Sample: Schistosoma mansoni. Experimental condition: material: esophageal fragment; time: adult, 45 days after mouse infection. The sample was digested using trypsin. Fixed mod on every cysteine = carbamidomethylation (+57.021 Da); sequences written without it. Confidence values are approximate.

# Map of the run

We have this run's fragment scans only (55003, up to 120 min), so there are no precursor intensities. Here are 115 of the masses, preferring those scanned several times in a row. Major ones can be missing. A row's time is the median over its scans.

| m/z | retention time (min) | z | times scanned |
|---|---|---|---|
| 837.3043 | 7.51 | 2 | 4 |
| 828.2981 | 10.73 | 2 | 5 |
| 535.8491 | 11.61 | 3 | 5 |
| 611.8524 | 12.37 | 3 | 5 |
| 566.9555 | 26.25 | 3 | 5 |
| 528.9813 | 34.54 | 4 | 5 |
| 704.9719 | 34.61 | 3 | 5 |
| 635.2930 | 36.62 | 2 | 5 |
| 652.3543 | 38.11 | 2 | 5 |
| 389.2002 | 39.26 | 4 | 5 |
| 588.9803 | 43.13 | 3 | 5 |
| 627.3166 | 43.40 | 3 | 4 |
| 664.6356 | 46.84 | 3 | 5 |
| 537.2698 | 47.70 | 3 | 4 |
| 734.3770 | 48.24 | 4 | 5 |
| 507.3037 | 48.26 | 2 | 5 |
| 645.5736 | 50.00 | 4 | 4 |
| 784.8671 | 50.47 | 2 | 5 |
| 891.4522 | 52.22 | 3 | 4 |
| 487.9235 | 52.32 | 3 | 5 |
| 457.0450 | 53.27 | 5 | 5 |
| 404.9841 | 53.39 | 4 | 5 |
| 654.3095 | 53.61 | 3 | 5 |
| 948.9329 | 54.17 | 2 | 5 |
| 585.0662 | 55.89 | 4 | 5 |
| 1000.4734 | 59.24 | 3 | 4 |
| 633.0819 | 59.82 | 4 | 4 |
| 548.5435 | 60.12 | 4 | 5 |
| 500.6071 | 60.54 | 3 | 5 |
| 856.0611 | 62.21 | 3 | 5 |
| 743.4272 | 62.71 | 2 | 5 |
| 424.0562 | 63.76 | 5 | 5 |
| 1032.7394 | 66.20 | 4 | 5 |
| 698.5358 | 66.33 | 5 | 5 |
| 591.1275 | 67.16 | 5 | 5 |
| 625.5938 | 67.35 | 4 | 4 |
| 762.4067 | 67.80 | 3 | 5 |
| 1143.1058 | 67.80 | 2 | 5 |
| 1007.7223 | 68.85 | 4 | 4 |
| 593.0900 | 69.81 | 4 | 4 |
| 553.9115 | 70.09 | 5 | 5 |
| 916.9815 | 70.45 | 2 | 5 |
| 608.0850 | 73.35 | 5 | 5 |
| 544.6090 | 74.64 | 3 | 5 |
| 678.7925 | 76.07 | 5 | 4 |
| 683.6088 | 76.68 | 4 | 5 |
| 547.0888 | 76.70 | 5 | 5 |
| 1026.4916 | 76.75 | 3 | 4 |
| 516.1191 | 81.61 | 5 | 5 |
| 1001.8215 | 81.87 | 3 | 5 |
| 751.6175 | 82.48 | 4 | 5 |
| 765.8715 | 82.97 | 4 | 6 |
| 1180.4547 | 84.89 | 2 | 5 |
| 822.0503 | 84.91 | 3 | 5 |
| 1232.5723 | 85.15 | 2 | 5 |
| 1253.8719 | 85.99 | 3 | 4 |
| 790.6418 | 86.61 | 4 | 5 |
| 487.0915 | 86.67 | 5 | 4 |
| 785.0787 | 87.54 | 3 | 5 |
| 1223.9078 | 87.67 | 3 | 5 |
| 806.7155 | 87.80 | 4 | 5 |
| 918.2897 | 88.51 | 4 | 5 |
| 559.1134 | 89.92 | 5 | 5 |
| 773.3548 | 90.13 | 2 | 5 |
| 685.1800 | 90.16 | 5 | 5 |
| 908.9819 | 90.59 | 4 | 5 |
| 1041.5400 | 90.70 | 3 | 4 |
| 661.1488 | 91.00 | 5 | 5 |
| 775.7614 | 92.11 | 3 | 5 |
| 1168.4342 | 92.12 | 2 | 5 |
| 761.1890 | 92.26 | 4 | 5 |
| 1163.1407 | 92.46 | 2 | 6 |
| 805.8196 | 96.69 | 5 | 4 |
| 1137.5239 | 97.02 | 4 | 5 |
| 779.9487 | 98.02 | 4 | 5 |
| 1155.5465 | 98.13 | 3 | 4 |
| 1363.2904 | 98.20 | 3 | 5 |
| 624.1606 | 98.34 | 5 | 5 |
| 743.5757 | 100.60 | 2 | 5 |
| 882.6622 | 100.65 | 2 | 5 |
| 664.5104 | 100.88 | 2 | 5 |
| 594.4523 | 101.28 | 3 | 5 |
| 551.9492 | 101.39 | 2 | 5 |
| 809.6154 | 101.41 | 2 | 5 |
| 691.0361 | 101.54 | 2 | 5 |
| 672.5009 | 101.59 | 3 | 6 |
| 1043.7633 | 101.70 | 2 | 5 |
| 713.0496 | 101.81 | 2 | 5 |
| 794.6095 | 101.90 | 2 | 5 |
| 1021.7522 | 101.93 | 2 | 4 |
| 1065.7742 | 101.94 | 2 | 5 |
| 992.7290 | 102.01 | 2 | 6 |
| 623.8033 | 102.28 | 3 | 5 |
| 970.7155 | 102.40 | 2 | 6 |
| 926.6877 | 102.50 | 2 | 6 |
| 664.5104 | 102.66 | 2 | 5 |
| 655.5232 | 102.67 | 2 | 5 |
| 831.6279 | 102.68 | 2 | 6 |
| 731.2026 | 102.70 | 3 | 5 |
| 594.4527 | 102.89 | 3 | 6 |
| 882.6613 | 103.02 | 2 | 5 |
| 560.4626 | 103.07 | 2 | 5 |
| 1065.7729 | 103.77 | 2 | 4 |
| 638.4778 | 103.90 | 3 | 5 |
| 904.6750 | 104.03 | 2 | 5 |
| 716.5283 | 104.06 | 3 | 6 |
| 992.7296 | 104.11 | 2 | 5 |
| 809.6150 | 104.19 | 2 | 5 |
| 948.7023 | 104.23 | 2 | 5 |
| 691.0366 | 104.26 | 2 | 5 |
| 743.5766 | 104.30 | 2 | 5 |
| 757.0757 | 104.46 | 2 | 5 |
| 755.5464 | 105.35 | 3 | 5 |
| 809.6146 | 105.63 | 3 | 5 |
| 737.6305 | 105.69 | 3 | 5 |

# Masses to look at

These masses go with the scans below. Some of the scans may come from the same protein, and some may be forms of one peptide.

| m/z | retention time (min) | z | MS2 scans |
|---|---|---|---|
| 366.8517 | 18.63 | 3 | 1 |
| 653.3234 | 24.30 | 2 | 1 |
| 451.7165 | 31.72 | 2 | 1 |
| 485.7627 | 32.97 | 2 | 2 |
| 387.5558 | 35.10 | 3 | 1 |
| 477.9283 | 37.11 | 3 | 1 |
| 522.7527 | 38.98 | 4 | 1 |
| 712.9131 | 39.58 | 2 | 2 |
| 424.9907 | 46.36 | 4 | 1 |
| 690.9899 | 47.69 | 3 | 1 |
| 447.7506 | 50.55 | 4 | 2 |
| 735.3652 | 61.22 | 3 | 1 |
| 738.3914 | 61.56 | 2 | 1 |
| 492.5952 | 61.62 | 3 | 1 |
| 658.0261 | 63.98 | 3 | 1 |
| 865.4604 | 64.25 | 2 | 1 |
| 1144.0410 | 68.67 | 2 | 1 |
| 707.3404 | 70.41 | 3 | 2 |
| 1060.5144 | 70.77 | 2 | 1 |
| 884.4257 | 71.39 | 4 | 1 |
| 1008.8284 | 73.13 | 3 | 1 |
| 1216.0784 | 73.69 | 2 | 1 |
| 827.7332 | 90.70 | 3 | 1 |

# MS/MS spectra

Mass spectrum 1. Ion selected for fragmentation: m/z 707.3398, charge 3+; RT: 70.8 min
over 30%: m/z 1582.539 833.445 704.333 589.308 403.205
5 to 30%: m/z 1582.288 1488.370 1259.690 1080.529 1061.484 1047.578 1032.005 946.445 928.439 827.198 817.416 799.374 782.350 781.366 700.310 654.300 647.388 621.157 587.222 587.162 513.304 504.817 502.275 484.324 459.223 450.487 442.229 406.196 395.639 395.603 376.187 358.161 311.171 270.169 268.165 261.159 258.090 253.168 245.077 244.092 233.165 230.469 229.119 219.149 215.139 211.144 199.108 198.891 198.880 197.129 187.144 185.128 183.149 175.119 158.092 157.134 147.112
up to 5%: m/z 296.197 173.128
Fragment ions: y1 +R 175.119 | y4 +GGN 403.205 | y5 +V 502.275 | y6 +S 589.308 | y7 +D 704.333 | y8 +I 817.416 | y10 +DE 1061.484 | b5 587.222 | b6 +L 700.310 | b7 +V 799.374 | b8 +F 946.445 | y1-17 158.092 | b7-18 781.366 | b7-17 782.350 | b8-18 928.439 | internal IDE 358.161 | internal FID 376.187
Peptide call: QNSPCLVFIDEIDSVGGNR (99%)
Source protein: ATP-dependent zinc metalloprotease YME1 homolog (P46508)
Likely also present: IAEQIATLCATLGEYPVIR, charge 3, m/z 706.72; its peaks: b2 185.128 | b4 442.229 | y4 484.324 | y5 647.388 | y9 1047.578

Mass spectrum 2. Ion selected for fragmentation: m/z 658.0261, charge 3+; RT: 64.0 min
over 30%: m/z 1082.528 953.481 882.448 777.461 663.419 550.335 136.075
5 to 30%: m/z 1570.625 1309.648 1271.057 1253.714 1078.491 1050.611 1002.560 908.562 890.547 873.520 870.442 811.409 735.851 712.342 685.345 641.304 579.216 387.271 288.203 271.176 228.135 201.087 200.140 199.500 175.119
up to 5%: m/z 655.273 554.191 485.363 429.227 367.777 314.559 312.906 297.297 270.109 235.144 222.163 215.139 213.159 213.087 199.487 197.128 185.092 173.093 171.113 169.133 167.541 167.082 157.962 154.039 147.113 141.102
Fragment ions: y1 +R 175.119 | y2 +I 288.203 | y3 +V 387.271 | y4 +Y 550.335 | y5 +I 663.419 | y6 +N 777.461 | y7 +L 890.547 | b2 +(pyro)-QT 213.087 | b6 641.304 | b7 +A 712.342 | b8 +V 811.409 | b9 +A 882.448 | b10 +A 953.481 | b11 +E 1082.528 | b13 +LN 1309.648 | y2-17 271.176 | y7-17 873.520 | y8-17 1002.560 | a2 185.092 | internal AV 171.113 | internal AE-28 173.093 | internal LN-28 200.140 | internal AE 201.087 | internal VI 213.159 | internal LN 228.135 | internal PPPH 429.227 | Y immonium 136.075
Peptide call: (pyro)-QTPPPHAVAAELNIYVIR (99%)
Source protein: DUF3421 domain-containing protein (G4V6M3)

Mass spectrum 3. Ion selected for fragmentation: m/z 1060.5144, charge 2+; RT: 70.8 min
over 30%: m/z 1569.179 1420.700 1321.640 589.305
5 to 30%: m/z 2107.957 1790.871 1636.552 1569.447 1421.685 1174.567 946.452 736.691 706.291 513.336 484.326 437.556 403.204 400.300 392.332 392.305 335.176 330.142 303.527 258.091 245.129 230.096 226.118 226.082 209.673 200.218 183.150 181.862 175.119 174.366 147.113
The same neutral mass as scan 1, in a different charge state and at about the same time. The peaks in common include that scan's b8, y1, y4 and y6.
Fragment ions: y1 +R 175.119 | y4 +GGN 403.204 | y6 +SV 589.305 | y12 1321.640 | y13 +V 1420.700 | y16 +PCL 1790.871 | b3 +QNS 330.142 | b8 946.452 | b10 +ID 1174.567 | b2-17 226.082 | internal PC-28 230.096 | internal PC 258.091
Peptide call: QNSPCLVFIDEIDSVGGNR (90%)
Source protein: ATP-dependent zinc metalloprotease YME1 homolog (P46508)

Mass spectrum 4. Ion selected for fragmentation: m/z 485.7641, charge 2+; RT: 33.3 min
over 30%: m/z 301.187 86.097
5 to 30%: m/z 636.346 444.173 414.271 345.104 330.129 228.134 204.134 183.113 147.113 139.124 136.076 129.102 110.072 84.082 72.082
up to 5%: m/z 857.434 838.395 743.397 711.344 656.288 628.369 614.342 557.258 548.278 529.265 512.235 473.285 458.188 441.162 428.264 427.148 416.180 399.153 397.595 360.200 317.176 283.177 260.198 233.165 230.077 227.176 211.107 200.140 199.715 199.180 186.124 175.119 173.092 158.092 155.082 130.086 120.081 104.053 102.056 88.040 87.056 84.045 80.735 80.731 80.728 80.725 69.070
Fragment ions: y1 +K 147.113 | y2 +G 204.134 | y3 +P 301.187 | y4 +I 414.271 | y6 +DV 628.369 | y7 +D 743.397 | y8 +N 857.434 | b2 +IN 228.134 | b4 +DD 458.188 | b5 +V 557.258 | y1-18 129.102 | y1-17 130.086 | y2-18 186.124 | y3-18 283.177 | b2-17 211.107 | b4-17 441.162 | a2 200.140 | a5 529.265 | internal PG 155.082 | internal ND 230.077 | internal DDV 330.129 | internal NDD 345.104 | internal NDDV 444.173 | V immonium 72.082 | K-17 immonium 84.082 | L/I immonium 86.097 | N immonium 87.056 | D immonium 88.040
Peptide call: INDDVIPGK (99%)
Source protein: DUF3421 domain-containing protein (G4V6M3)

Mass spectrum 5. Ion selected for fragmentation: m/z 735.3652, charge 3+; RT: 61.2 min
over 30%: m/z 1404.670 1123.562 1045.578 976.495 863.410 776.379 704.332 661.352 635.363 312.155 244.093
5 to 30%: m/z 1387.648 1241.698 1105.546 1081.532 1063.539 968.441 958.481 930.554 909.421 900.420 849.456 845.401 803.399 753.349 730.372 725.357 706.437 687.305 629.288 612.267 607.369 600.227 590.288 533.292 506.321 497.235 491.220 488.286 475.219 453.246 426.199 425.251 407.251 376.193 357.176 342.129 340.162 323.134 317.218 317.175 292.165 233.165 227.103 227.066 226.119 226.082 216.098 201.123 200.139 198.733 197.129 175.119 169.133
Fragment ions: y3 +AVK 317.218 | y5 +SE 533.292 | y7 +GA 661.352 | y8 +N(deam) 776.379 | y9 +S 863.410 | y10 +L 976.495 | y11 +F 1123.562 | b2 +DQ 244.093 | b3 +L 357.176 | b6 +SAN 629.288 | b9 +PQN 968.441 | b10 +I 1081.532 | y9-18 845.401 | y10-18 958.481 | y11-18 1105.546 | b2-18 226.082 | b2-17 227.066 | b4-18 426.199 | b5-18 497.235 | b6-17 612.267 | a2 216.098 | internal LS 201.123 | internal PQ 226.119 | internal NPQ 340.162 | internal PQNI 453.246 | internal NIFL 488.286
Peptide call: DQLSANPQNIFLSN(deam)GASEAVK (99%)
Source protein: alanine transaminase (A0A3Q0KLR5)

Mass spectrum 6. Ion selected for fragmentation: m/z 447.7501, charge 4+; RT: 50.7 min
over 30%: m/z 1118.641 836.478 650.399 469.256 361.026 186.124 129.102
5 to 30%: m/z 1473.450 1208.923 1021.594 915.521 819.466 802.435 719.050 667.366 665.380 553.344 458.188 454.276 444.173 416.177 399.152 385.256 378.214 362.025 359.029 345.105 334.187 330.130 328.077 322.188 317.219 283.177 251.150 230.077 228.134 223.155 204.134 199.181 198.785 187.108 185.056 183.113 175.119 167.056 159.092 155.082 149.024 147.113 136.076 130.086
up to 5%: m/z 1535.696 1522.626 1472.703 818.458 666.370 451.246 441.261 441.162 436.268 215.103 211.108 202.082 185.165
Against scan 4, the neutral mass is about 817.46 Da heavier. Shared peaks include scan 4's b2, b4, y1 and y2. Shifted by that mass: scan 4's y3 to 1118.641 (y10 here).
Fragment ions: y1 +K 147.113 | y2 +G 204.134 | y3 +L 317.219 | y4 +H 454.276 | y5 +V 553.344 | y6 +P 650.399 | y7 +W 836.478 | y9 +GK 1021.594 | y10 +P 1118.641 | b2 +IN 228.134 | b4 +DD 458.188 | y1-18 129.102 | y1-17 130.086 | y2-18 186.124 | y2-17 187.108 | y4-18 436.268 | b2-17 211.108 | b4-17 441.162 | internal PGK 283.177 | internal DDV 330.130 | internal PVH 334.187 | internal NDD 345.105 | internal NDDV 444.173 | internal PGKW 469.256 | internal PGKWPV 665.380 | W immonium 159.092
Peptide call: INDDVIPGKWPVHLGK (99%)
Source protein: DUF3421 domain-containing protein (G4V6M3)

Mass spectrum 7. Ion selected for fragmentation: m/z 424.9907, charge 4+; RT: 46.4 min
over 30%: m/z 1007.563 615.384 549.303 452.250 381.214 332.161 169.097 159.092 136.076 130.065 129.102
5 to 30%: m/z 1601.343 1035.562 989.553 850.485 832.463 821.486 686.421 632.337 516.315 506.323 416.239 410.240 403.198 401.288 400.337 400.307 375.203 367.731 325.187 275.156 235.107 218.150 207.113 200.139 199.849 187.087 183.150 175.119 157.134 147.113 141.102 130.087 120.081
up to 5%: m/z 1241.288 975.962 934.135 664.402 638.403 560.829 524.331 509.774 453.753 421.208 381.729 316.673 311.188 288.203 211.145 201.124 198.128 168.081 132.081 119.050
Fragment ions: y1 +K 147.113 | y2 +A 218.150 | y3 +Y 381.214 | y4 +A 452.250 | y5 +P 549.303 | y5(2+) 275.156 | b5(2+) 325.187 | b6(2+) +L 381.729 | b8 +SW 1035.562 | y1-18 129.102 | y1-17 130.087 | y2-18 200.139 | y2-17 201.124 | b5-17 632.337 | b5-17(2+) 316.673 | b7-17 832.463 | b7-18(2+) 416.239 | b8-17(2+) 509.774 | a8 1007.563 | internal PA-28 141.102 | internal PA 169.097 | internal LP-28 183.150 | internal AY-28 207.113 | internal LP 211.145 | internal AY 235.107 | internal PAY 332.161 | internal PAYA 403.198 | Y immonium 136.076 | W immonium 159.092
Peptide call: RRQAHLSWLPAYAK (99%)
Source protein: DUF3421 domain-containing protein (G4V6M3)

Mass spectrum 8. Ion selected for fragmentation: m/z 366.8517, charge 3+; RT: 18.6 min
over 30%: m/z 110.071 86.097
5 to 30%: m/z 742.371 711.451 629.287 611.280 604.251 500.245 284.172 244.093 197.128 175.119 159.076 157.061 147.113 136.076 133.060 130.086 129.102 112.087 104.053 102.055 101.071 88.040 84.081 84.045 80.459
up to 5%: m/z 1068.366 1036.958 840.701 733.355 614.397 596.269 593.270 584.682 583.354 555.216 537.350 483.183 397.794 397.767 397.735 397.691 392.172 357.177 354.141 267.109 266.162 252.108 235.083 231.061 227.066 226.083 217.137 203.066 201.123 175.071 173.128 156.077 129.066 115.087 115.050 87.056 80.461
Fragment ions: y1 +K 147.113 | y2 +H 284.172 | y4 +SE 500.245 | y5 +E 629.287 | y6 +L 742.371 | b3 +IDQ 357.177 | y1-18 129.102 | y1-17 130.086 | y2-18 266.162 | y5-18 611.280 | a2 201.123 | internal SEH 354.141 | internal ESEH 483.183 | E-18 immonium 84.045 | K-17 immonium 84.081 | L/I immonium 86.097 | D immonium 88.040 | Q immonium 101.071 | E immonium 102.055 | H immonium 110.071
Peptide call: IDQLESEHK (99%)
Source protein: Trichohyalin (A0A5K4FGZ9)

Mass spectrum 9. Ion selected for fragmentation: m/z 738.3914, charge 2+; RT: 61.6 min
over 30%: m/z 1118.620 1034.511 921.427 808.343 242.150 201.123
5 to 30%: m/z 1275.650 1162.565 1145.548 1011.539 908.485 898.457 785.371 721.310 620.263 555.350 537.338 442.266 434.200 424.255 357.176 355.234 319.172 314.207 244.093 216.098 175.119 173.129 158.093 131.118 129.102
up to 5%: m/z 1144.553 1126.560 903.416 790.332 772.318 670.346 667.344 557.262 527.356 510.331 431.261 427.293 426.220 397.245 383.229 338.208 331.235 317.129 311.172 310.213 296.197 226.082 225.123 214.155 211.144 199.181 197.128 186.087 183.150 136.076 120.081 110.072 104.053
Fragment ions: y1 +R 175.119 | y3 +GS 319.172 | y4 +D 434.200 | y6 +GE 620.263 | y7 +T 721.310 | y8 +S 808.343 | y9 +I 921.427 | y10 +L 1034.511 | y11 +Q 1162.565 | y12 +L 1275.650 | b2 +SI 201.123 | b3 +L 314.207 | b4 +Q 442.266 | b5 +L 555.350 | y1-17 158.093 | y8-18 790.332 | y9-18 903.416 | y11-18 1144.553 | y11-17 1145.548 | b3-18 296.197 | b4-18 424.255 | b5-18 537.338 | a2 173.129 | a5 527.356 | internal LQ-28 214.155 | internal LQ 242.150 | internal ILQ 355.234
Peptide call: SILQLISTGEDGSR (99%)
Source protein: alanine transaminase (A0A3Q0KLR5)

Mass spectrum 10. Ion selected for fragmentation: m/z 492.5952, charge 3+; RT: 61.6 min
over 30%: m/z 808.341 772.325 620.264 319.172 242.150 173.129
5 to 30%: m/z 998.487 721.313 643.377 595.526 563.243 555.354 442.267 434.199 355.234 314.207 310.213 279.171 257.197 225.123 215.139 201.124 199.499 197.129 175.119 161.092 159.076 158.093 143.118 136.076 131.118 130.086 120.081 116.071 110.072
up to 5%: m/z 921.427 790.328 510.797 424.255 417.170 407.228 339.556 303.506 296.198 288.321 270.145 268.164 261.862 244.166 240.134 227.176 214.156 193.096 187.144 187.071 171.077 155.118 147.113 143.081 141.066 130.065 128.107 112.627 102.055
The same neutral mass as scan 9, at another charge and at about the same time. Shared peaks include that scan's b5, y1, y3, y4, y6, y7, y8 and y9.
Fragment ions: y1 +R 175.119 | y3 +GS 319.172 | y4 +D 434.199 | y5 +E 563.243 | y6 +G 620.264 | y7 +T 721.313 | y8 +S 808.341 | y9 +I 921.427 | b2 +SI 201.124 | b3 +L 314.207 | b4 +Q 442.267 | b5 +L 555.354 | y1-17 158.093 | y4-17 417.170 | y8-18 790.328 | b3-18 296.198 | b4-18 424.255 | a2 173.129 | internal TG-18 141.066 | internal TG 159.076 | internal GE 187.071 | internal LQ-28 214.156 | internal IL 227.176 | internal LQ 242.150 | internal ILQ 355.234 | E immonium 102.055
Peptide call: SILQLISTGEDGSR (99%)
Source protein: alanine transaminase (A0A3Q0KLR5)

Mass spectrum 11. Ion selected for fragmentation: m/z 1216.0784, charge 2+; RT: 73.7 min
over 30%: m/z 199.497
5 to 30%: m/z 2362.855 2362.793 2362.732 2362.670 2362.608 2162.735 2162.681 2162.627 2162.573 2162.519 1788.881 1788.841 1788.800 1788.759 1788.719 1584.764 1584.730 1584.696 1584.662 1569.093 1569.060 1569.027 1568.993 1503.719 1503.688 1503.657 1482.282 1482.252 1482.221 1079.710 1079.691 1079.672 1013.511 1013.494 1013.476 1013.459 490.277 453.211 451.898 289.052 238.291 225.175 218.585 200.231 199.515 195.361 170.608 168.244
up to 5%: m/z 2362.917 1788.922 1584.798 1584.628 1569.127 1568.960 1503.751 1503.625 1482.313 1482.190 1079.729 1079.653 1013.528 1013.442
Fragment ions: y4 490.277 | y9 1013.494 | y14 1584.730 | y16 +GF 1788.800
Peptide call: SLNSLQGFSCNPITGAMYAFPR (60%)
Source protein: alanine transaminase (A0A3Q0KLR5), if the peptide is right

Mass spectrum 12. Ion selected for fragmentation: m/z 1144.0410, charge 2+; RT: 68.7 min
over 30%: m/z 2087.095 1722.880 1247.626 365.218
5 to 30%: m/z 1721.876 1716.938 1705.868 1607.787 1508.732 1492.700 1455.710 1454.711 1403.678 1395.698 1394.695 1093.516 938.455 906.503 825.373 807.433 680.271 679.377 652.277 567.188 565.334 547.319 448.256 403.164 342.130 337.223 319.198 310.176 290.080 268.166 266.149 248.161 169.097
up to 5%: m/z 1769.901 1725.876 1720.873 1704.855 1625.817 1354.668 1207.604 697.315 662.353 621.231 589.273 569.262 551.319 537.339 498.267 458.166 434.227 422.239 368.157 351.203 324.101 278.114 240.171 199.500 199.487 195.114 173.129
Fragment ions: y2 +YK 310.176 | y4 +QL 551.319 | y5 +Q 679.377 | y6 +Q 807.433 | y7 +V 906.503 | y10 +PED 1247.626 | y11 +F 1394.695 | y12 +N 1508.732 | b3 +GGY 278.114 | b5 +CE 567.188 | b6 +L 680.271 | y5-17 662.353 | a6 652.277 | internal PED 342.130 | internal CEL 403.164 | internal QQQL 498.267 | internal PEDVQQ 697.315 | y11 iso1 1395.698
Peptide call: GGYCELVNFPEDVQQQLYK (99%)
Source protein: alanine transaminase (A0A3Q0KLR5)
Likely also present: TVPPAVPGITFLSGGQSELDATK, charge 2, m/z 1143.10; its peaks: y2 248.161 | y3 319.198 | y4 434.227 | b6 565.334 | y17 1720.873

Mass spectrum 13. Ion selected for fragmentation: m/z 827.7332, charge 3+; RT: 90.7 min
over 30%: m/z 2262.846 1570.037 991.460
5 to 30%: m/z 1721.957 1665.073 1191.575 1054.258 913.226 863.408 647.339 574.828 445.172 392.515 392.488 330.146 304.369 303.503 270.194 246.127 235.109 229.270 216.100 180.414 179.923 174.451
Fragment ions: y5 647.339 | y7 +SE 863.408 | y9 +GA 991.460 | y11 +SL 1191.575 | b3 +(pyro)-QFA 330.146 | b4 +D 445.172 | internal GAS 216.100
Peptide call: (pyro)-QFADFSQELGLASLGASEEEITR (90%)
Source protein: Tyrosine 3-monooxygenase (TH, O17446)

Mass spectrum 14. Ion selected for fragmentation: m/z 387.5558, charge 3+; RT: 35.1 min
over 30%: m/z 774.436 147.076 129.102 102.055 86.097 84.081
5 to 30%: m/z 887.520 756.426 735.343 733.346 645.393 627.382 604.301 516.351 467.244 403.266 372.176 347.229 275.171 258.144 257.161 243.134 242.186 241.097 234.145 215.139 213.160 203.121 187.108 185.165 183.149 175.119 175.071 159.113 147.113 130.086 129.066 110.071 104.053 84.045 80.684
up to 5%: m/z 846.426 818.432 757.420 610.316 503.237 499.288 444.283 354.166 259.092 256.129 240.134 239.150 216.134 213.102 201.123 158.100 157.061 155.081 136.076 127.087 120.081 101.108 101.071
Fragment ions: y1 +K 147.113 | y2 +Q 275.171 | y3 +K 403.266 | y4 +L 516.351 | y5 +E 645.393 | y6 +E 774.436 | y7 +L 887.520 | b2 +SS 175.071 | y1-18 129.102 | y1-17 130.086 | y2-18 257.161 | y2-17 258.144 | y5-18 627.382 | y6-18 756.426 | b2-18 157.061 | b3-18 256.129 | a2 147.076 | internal LEE-18 354.166 | internal LEE 372.176 | internal ELKQ 499.288 | E-18 immonium 84.045 | K-17 immonium 84.081 | L/I immonium 86.097 | Q immonium 101.071 | K immonium 101.108 | E immonium 102.055
Peptide call: SSVLEELKQK (99%)
Source protein: alanine transaminase (A0A3Q0KLR5)

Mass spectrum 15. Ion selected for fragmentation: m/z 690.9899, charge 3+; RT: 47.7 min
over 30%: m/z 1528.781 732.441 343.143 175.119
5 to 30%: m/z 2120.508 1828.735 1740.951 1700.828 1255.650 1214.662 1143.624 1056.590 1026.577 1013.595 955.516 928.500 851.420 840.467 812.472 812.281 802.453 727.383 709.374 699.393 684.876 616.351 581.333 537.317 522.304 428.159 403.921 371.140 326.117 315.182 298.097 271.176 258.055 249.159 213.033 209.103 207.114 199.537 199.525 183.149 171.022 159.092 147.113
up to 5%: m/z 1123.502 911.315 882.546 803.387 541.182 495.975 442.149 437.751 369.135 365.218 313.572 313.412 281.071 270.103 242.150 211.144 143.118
Fragment ions: y1 +R 175.119 | y4 +SFI 522.304 | y6 +PI 732.441 | y9(2+) +GQR 537.317 | y11(2+) +AS 616.351 | y12(2+) +H 684.876 | y13 +C 1528.781 | y15 +GD 1700.828 | b2 +CN(-nh3) 258.055 | b3 +I 371.140 | b4 +G 428.159 | b8 911.315 | y2-17 271.176 | y9-17 1056.590 | y10-17 1143.624 | y11-17 1214.662 | a3 343.143 | internal PI-28 183.149 | internal HA 209.103 | internal PI 211.144 | internal CH-28 270.103 | internal CH 298.097 | internal CHA 369.135
Peptide call: CN(-nh3)IGDCHASGQRPISFIR (75%)
Source protein: alanine transaminase (A0A3Q0KLR5), if the peptide is right

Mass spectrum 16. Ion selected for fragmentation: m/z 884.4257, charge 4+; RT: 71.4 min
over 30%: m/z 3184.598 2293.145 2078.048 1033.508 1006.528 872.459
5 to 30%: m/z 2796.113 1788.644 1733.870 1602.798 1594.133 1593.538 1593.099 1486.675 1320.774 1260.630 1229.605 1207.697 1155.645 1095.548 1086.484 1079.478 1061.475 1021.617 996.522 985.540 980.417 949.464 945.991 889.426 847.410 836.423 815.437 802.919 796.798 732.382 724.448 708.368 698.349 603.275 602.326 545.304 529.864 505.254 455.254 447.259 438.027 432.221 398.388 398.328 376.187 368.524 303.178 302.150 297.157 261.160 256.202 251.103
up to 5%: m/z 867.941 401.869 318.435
Fragment ions: y2 +QR 303.178 | y3 +E 432.221 | y4 +I 545.304 | y5 +Y 708.368 | y6 +Q 836.423 | y8 +VA 1006.528 | y13(2+) 802.919 | y14 +E 1733.870 | y18 2078.048 | y20 +SQ 2293.145 | b2 +FL 261.160 | b3 +D 376.187 | b10 980.417 | b11 +V 1079.478 | b11-18 1061.475 | b28-18(2+) 1486.675
Peptide call: FLDSCGGSVGVYSQSTGVEVVREDVAQYIEQR (90%)
Source protein: alanine transaminase (A0A3Q0KLR5)
Likely also present: VGRGLQIPLSWIPGRDGFCPAGAVSVDNICVAR, charge 4, m/z 885.21; its peaks: y4 505.254 | b7 724.448 | y6 732.382 | y7 847.410 | b10 1021.617 | y9 1033.508 | b11 1207.697 | y12 1260.630 | b12 1320.774

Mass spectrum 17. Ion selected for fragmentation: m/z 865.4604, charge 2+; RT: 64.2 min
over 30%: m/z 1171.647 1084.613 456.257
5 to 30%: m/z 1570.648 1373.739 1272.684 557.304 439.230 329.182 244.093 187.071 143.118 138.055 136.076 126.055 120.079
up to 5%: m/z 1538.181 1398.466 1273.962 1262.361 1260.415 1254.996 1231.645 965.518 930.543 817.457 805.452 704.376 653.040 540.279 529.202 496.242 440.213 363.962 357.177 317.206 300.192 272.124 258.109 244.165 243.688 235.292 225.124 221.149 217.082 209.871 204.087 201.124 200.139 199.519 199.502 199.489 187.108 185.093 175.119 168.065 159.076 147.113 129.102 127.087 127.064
Fragment ions: y1 +R 175.119 | y4 +PPS 456.257 | y5 +T 557.304 | y6 +F 704.376 | y7 +L 817.457 | y8 +L 930.543 | y10 +PG 1084.613 | y11 +S 1171.647 | y12 +T 1272.684 | y13 +T 1373.739 | b2 +DA 187.071 | b3 +G 244.093 | b4 +I 357.177 | y4-17 439.230 | y5-17 540.279 | b5-18 440.213 | a2 159.076 | a4 329.182 | internal SP 185.093 | F immonium 120.079
Peptide call: DAGITTSPGLLFTPPSR (99%)
Source protein: Putative peptide chain release factor (G4VBH6)

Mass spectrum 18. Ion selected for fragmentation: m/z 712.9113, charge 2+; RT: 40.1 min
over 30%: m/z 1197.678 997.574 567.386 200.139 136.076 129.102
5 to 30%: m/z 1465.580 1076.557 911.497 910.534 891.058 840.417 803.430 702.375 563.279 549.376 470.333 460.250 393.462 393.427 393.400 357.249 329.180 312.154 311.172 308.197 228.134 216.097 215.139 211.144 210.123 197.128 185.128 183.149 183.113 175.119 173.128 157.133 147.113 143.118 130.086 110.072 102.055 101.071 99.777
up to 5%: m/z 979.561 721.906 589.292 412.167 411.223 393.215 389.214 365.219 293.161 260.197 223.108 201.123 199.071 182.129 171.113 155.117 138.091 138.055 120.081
Fragment ions: y1 +K 147.113 | y2 +L 260.197 | y4 +PL 470.333 | y5 +P 567.386 | y8 +QSQ 910.534 | y9 +S 997.574 | y11 +TV 1197.678 | b2 +QV 228.134 | b3 +T 329.180 | y1-18 129.102 | y1-17 130.086 | y9-18 979.561 | b2-18 210.123 | b3-18 311.172 | b3-17 312.154 | b4-17 411.223 | b8-18 840.417 | a1 101.071 | a2 200.139 | internal VT-28 173.128 | internal VT-18 183.113 | internal PL-28 183.149 | internal VT 201.123 | internal PL 211.144 | internal SQ 216.097 | internal PPL 308.197
Peptide call: QVTVSQSQPPLLK (99%)
Source protein: Trichohyalin (A0A5K4FGZ9)

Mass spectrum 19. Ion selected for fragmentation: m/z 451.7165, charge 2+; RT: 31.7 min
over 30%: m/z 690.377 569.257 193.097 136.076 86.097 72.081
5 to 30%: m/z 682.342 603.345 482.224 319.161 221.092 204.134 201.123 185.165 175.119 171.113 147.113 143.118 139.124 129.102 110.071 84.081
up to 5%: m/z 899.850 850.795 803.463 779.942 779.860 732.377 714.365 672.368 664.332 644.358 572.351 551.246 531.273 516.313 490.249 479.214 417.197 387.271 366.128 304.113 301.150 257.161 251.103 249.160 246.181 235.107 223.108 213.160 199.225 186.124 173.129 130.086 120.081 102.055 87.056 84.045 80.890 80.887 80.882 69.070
Fragment ions: y1 +K 147.113 | y2 +G 204.134 | y3 +D 319.161 | y4 +Y 482.224 | y5 +S 569.257 | y6 +I 682.342 | b2 +GY 221.092 | y1-18 129.102 | y1-17 130.086 | y2-18 186.124 | y3-18 301.150 | y5-18 551.246 | y6-18 664.332 | a2 193.097 | internal IS-28 173.129 | internal IS 201.123 | internal SY-28 223.108 | internal SY 251.103 | internal SYD 366.128 | internal ISYD 479.214 | K-17 immonium 84.081 | L/I immonium 86.097 | Y immonium 136.076
Peptide call: GYISYDGK (99%)
Source protein: DUF3421 domain-containing protein (G4V6M3)
Likely also present: VISSEIVR, charge 2, m/z 451.77; its peaks: y1 175.119 | b2 213.160 | y3 387.271 | y4 516.313 | y5 603.345 | y6 690.377 | y7 803.463

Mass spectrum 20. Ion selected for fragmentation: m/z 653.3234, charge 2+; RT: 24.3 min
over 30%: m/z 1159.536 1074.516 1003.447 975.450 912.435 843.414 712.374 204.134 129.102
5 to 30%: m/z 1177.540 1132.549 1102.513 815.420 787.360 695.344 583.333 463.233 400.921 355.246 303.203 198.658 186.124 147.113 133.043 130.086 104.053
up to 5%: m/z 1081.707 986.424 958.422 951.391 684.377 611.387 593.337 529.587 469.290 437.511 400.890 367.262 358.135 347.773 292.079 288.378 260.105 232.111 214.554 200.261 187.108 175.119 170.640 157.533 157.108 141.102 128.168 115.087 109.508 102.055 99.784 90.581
Fragment ions: y1 +K 147.113 | y2 +G 204.134 | y3 +V 303.203 | y4 +C 463.233 | b3 +RVV 355.246 | b4 +N 469.290 | b5 +N 583.333 | b6 +E 712.374 | b7 +M 843.414 | b8 +C 1003.447 | b9 +V 1102.513 | b10 +G 1159.536 | y1-18 129.102 | y1-17 130.086 | y2-18 186.124 | y2-17 187.108 | b6-17 695.344 | b8-17 986.424 | a6 684.377 | a7 815.420 | a8 975.450 | a9 1074.516 | internal CV-28 232.111 | internal CV 260.105 | internal MC 292.079 | internal NNE 358.135 | E immonium 102.055 | M immonium 104.053 | C(cam) immonium 133.043
Peptide call: RVVNNEMCVGK (99%)
Source protein: DUF3421 domain-containing protein (G4V6M3)

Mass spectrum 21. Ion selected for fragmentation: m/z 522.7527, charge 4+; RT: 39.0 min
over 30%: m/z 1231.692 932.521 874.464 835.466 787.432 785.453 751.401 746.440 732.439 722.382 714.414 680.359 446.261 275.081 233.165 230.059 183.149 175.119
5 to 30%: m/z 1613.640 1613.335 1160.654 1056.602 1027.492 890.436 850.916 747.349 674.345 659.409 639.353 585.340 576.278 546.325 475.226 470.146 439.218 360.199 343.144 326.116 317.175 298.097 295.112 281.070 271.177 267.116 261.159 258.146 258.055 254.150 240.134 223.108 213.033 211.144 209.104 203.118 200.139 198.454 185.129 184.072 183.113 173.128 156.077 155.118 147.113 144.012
Fragment ions: y1 +R 175.119 | y6 732.439 | y10 1160.654 | y11 +A 1231.692 | y15(2+) 850.916 | b2 +CN 275.081 | y2-17 271.177 | y9-17 1056.602 | b2-17 258.055 | internal GDCH 470.146
Peptide call: CNIGDCHASGQRPISFIR (90%)
Source protein: alanine transaminase (A0A3Q0KLR5)

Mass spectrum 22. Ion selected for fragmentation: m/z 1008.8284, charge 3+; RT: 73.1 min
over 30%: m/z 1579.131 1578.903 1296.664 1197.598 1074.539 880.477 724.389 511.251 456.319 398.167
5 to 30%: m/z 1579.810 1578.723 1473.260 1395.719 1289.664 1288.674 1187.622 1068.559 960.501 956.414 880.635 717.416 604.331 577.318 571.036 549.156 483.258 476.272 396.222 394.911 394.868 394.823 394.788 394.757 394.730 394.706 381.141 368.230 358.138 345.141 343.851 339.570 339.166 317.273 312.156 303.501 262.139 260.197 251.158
Fragment ions: y2 +LK 260.197 | y5 +NET 604.331 | y6 +L 717.416 | y8 +NE 960.501 | y9 +N 1074.539 | y10 +L 1187.622 | y11 +T 1288.674 | b3-18 312.156
Peptide call: DTLNSGGQLLTSEQYETLNNELNETLK (90%)
Source protein: Trichohyalin (A0A5K4FGZ9)

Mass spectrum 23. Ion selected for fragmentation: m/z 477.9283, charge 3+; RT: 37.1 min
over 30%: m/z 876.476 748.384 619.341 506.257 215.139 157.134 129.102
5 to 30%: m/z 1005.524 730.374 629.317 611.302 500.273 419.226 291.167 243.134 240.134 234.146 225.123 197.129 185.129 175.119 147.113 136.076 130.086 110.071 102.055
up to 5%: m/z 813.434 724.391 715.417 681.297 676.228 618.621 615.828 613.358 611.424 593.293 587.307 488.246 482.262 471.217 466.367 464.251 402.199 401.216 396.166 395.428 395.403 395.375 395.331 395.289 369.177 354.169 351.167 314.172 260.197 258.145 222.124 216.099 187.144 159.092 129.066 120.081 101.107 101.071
Fragment ions: y1 +K 147.113 | y2 +S 234.146 | y3 +G 291.167 | y4 +Q 419.226 | y5 +S 506.257 | y6 +I 619.341 | y7 +E 748.384 | y8 +K 876.476 | y9 +E 1005.524 | b2 +AL 185.129 | b3 +E 314.172 | b7 813.434 | y1-18 129.102 | y1-17 130.086 | y4-18 401.216 | y4-17 402.199 | y5-18 488.246 | y7-18 730.374 | a2 157.134 | internal LE-28 215.139 | internal SQ 216.099 | internal LE-18 225.123 | internal EK-18 240.134 | internal LE 243.134 | internal EK 258.145 | internal ELEK 500.273 | Q immonium 101.071 | K immonium 101.107 | E immonium 102.055
Peptide call: ALELEKEISQGSK (99%)
Source protein: alanine transaminase (A0A3Q0KLR5)

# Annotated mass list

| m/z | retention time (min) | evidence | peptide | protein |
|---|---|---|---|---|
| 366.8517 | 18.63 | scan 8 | IDQLESEHK | Trichohyalin (A0A5K4FGZ9) |
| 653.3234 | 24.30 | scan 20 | RVVNNEMCVGK | DUF3421 domain-containing protein (G4V6M3) |
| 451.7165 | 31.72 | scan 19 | GYISYDGK | DUF3421 domain-containing protein (G4V6M3) |
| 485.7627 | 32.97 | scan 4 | INDDVIPGK | DUF3421 domain-containing protein (G4V6M3) |
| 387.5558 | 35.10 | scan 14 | SSVLEELKQK | alanine transaminase (A0A3Q0KLR5) |
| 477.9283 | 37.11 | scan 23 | ALELEKEISQGSK | alanine transaminase (A0A3Q0KLR5) |
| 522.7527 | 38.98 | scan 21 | CNIGDCHASGQRPISFIR | alanine transaminase (A0A3Q0KLR5) |
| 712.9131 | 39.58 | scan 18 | QVTVSQSQPPLLK | Trichohyalin (A0A5K4FGZ9) |
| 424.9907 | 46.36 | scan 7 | RRQAHLSWLPAYAK | DUF3421 domain-containing protein (G4V6M3) |
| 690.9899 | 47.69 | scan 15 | CN(-nh3)IGDCHASGQRPISFIR (uncertain) | alanine transaminase (A0A3Q0KLR5), if the peptide is right |
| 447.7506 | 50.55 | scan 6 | INDDVIPGKWPVHLGK | DUF3421 domain-containing protein (G4V6M3) |
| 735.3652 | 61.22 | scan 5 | DQLSANPQNIFLSN(deam)GASEAVK | alanine transaminase (A0A3Q0KLR5) |
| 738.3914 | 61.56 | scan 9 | SILQLISTGEDGSR | alanine transaminase (A0A3Q0KLR5) |
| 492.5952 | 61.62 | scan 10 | SILQLISTGEDGSR | alanine transaminase (A0A3Q0KLR5) |
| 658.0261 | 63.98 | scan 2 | (pyro)-QTPPPHAVAAELNIYVIR | DUF3421 domain-containing protein (G4V6M3) |
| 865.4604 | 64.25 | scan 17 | DAGITTSPGLLFTPPSR | Putative peptide chain release factor (G4VBH6) |
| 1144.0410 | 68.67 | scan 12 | GGYCELVNFPEDVQQQLYK | alanine transaminase (A0A3Q0KLR5) |
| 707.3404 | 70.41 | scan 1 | QNSPCLVFIDEIDSVGGNR | ATP-dependent zinc metalloprotease YME1 homolog (P46508) |
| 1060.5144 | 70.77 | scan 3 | QNSPCLVFIDEIDSVGGNR | ATP-dependent zinc metalloprotease YME1 homolog (P46508) |
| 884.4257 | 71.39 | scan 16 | FLDSCGGSVGVYSQSTGVEVVREDVAQYIEQR | alanine transaminase (A0A3Q0KLR5) |
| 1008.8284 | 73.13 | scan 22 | DTLNSGGQLLTSEQYETLNNELNETLK | Trichohyalin (A0A5K4FGZ9) |
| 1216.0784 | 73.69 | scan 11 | SLNSLQGFSCNPITGAMYAFPR (uncertain) | alanine transaminase (A0A3Q0KLR5), if the peptide is right |
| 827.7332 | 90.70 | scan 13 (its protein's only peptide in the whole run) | (pyro)-QFADFSQELGLASLGASEEEITR | TH (rests on one peptide) |

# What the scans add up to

- Scans 2, 4, 6, 7, 19 and 20: 6 peptides of DUF3421 domain-containing protein (G4V6M3). These scans cover residues 7-38, 41-64 and 117-127 of its 156 residues.
- Scans 5, 9, 10, 12, 14, 16, 21 and 23: 7 peptides of alanine transaminase (A0A3Q0KLR5). These scans cover residues 25-37, 46-63, 91-157, 303-321 and 359-368 of its 475 residues. Scans 11 and 15 may belong here too.
- Scans 8, 18 and 22: 3 peptides of Trichohyalin (A0A5K4FGZ9). These scans cover residues 387-399, 477-503 and 793-801 of its 1144 residues.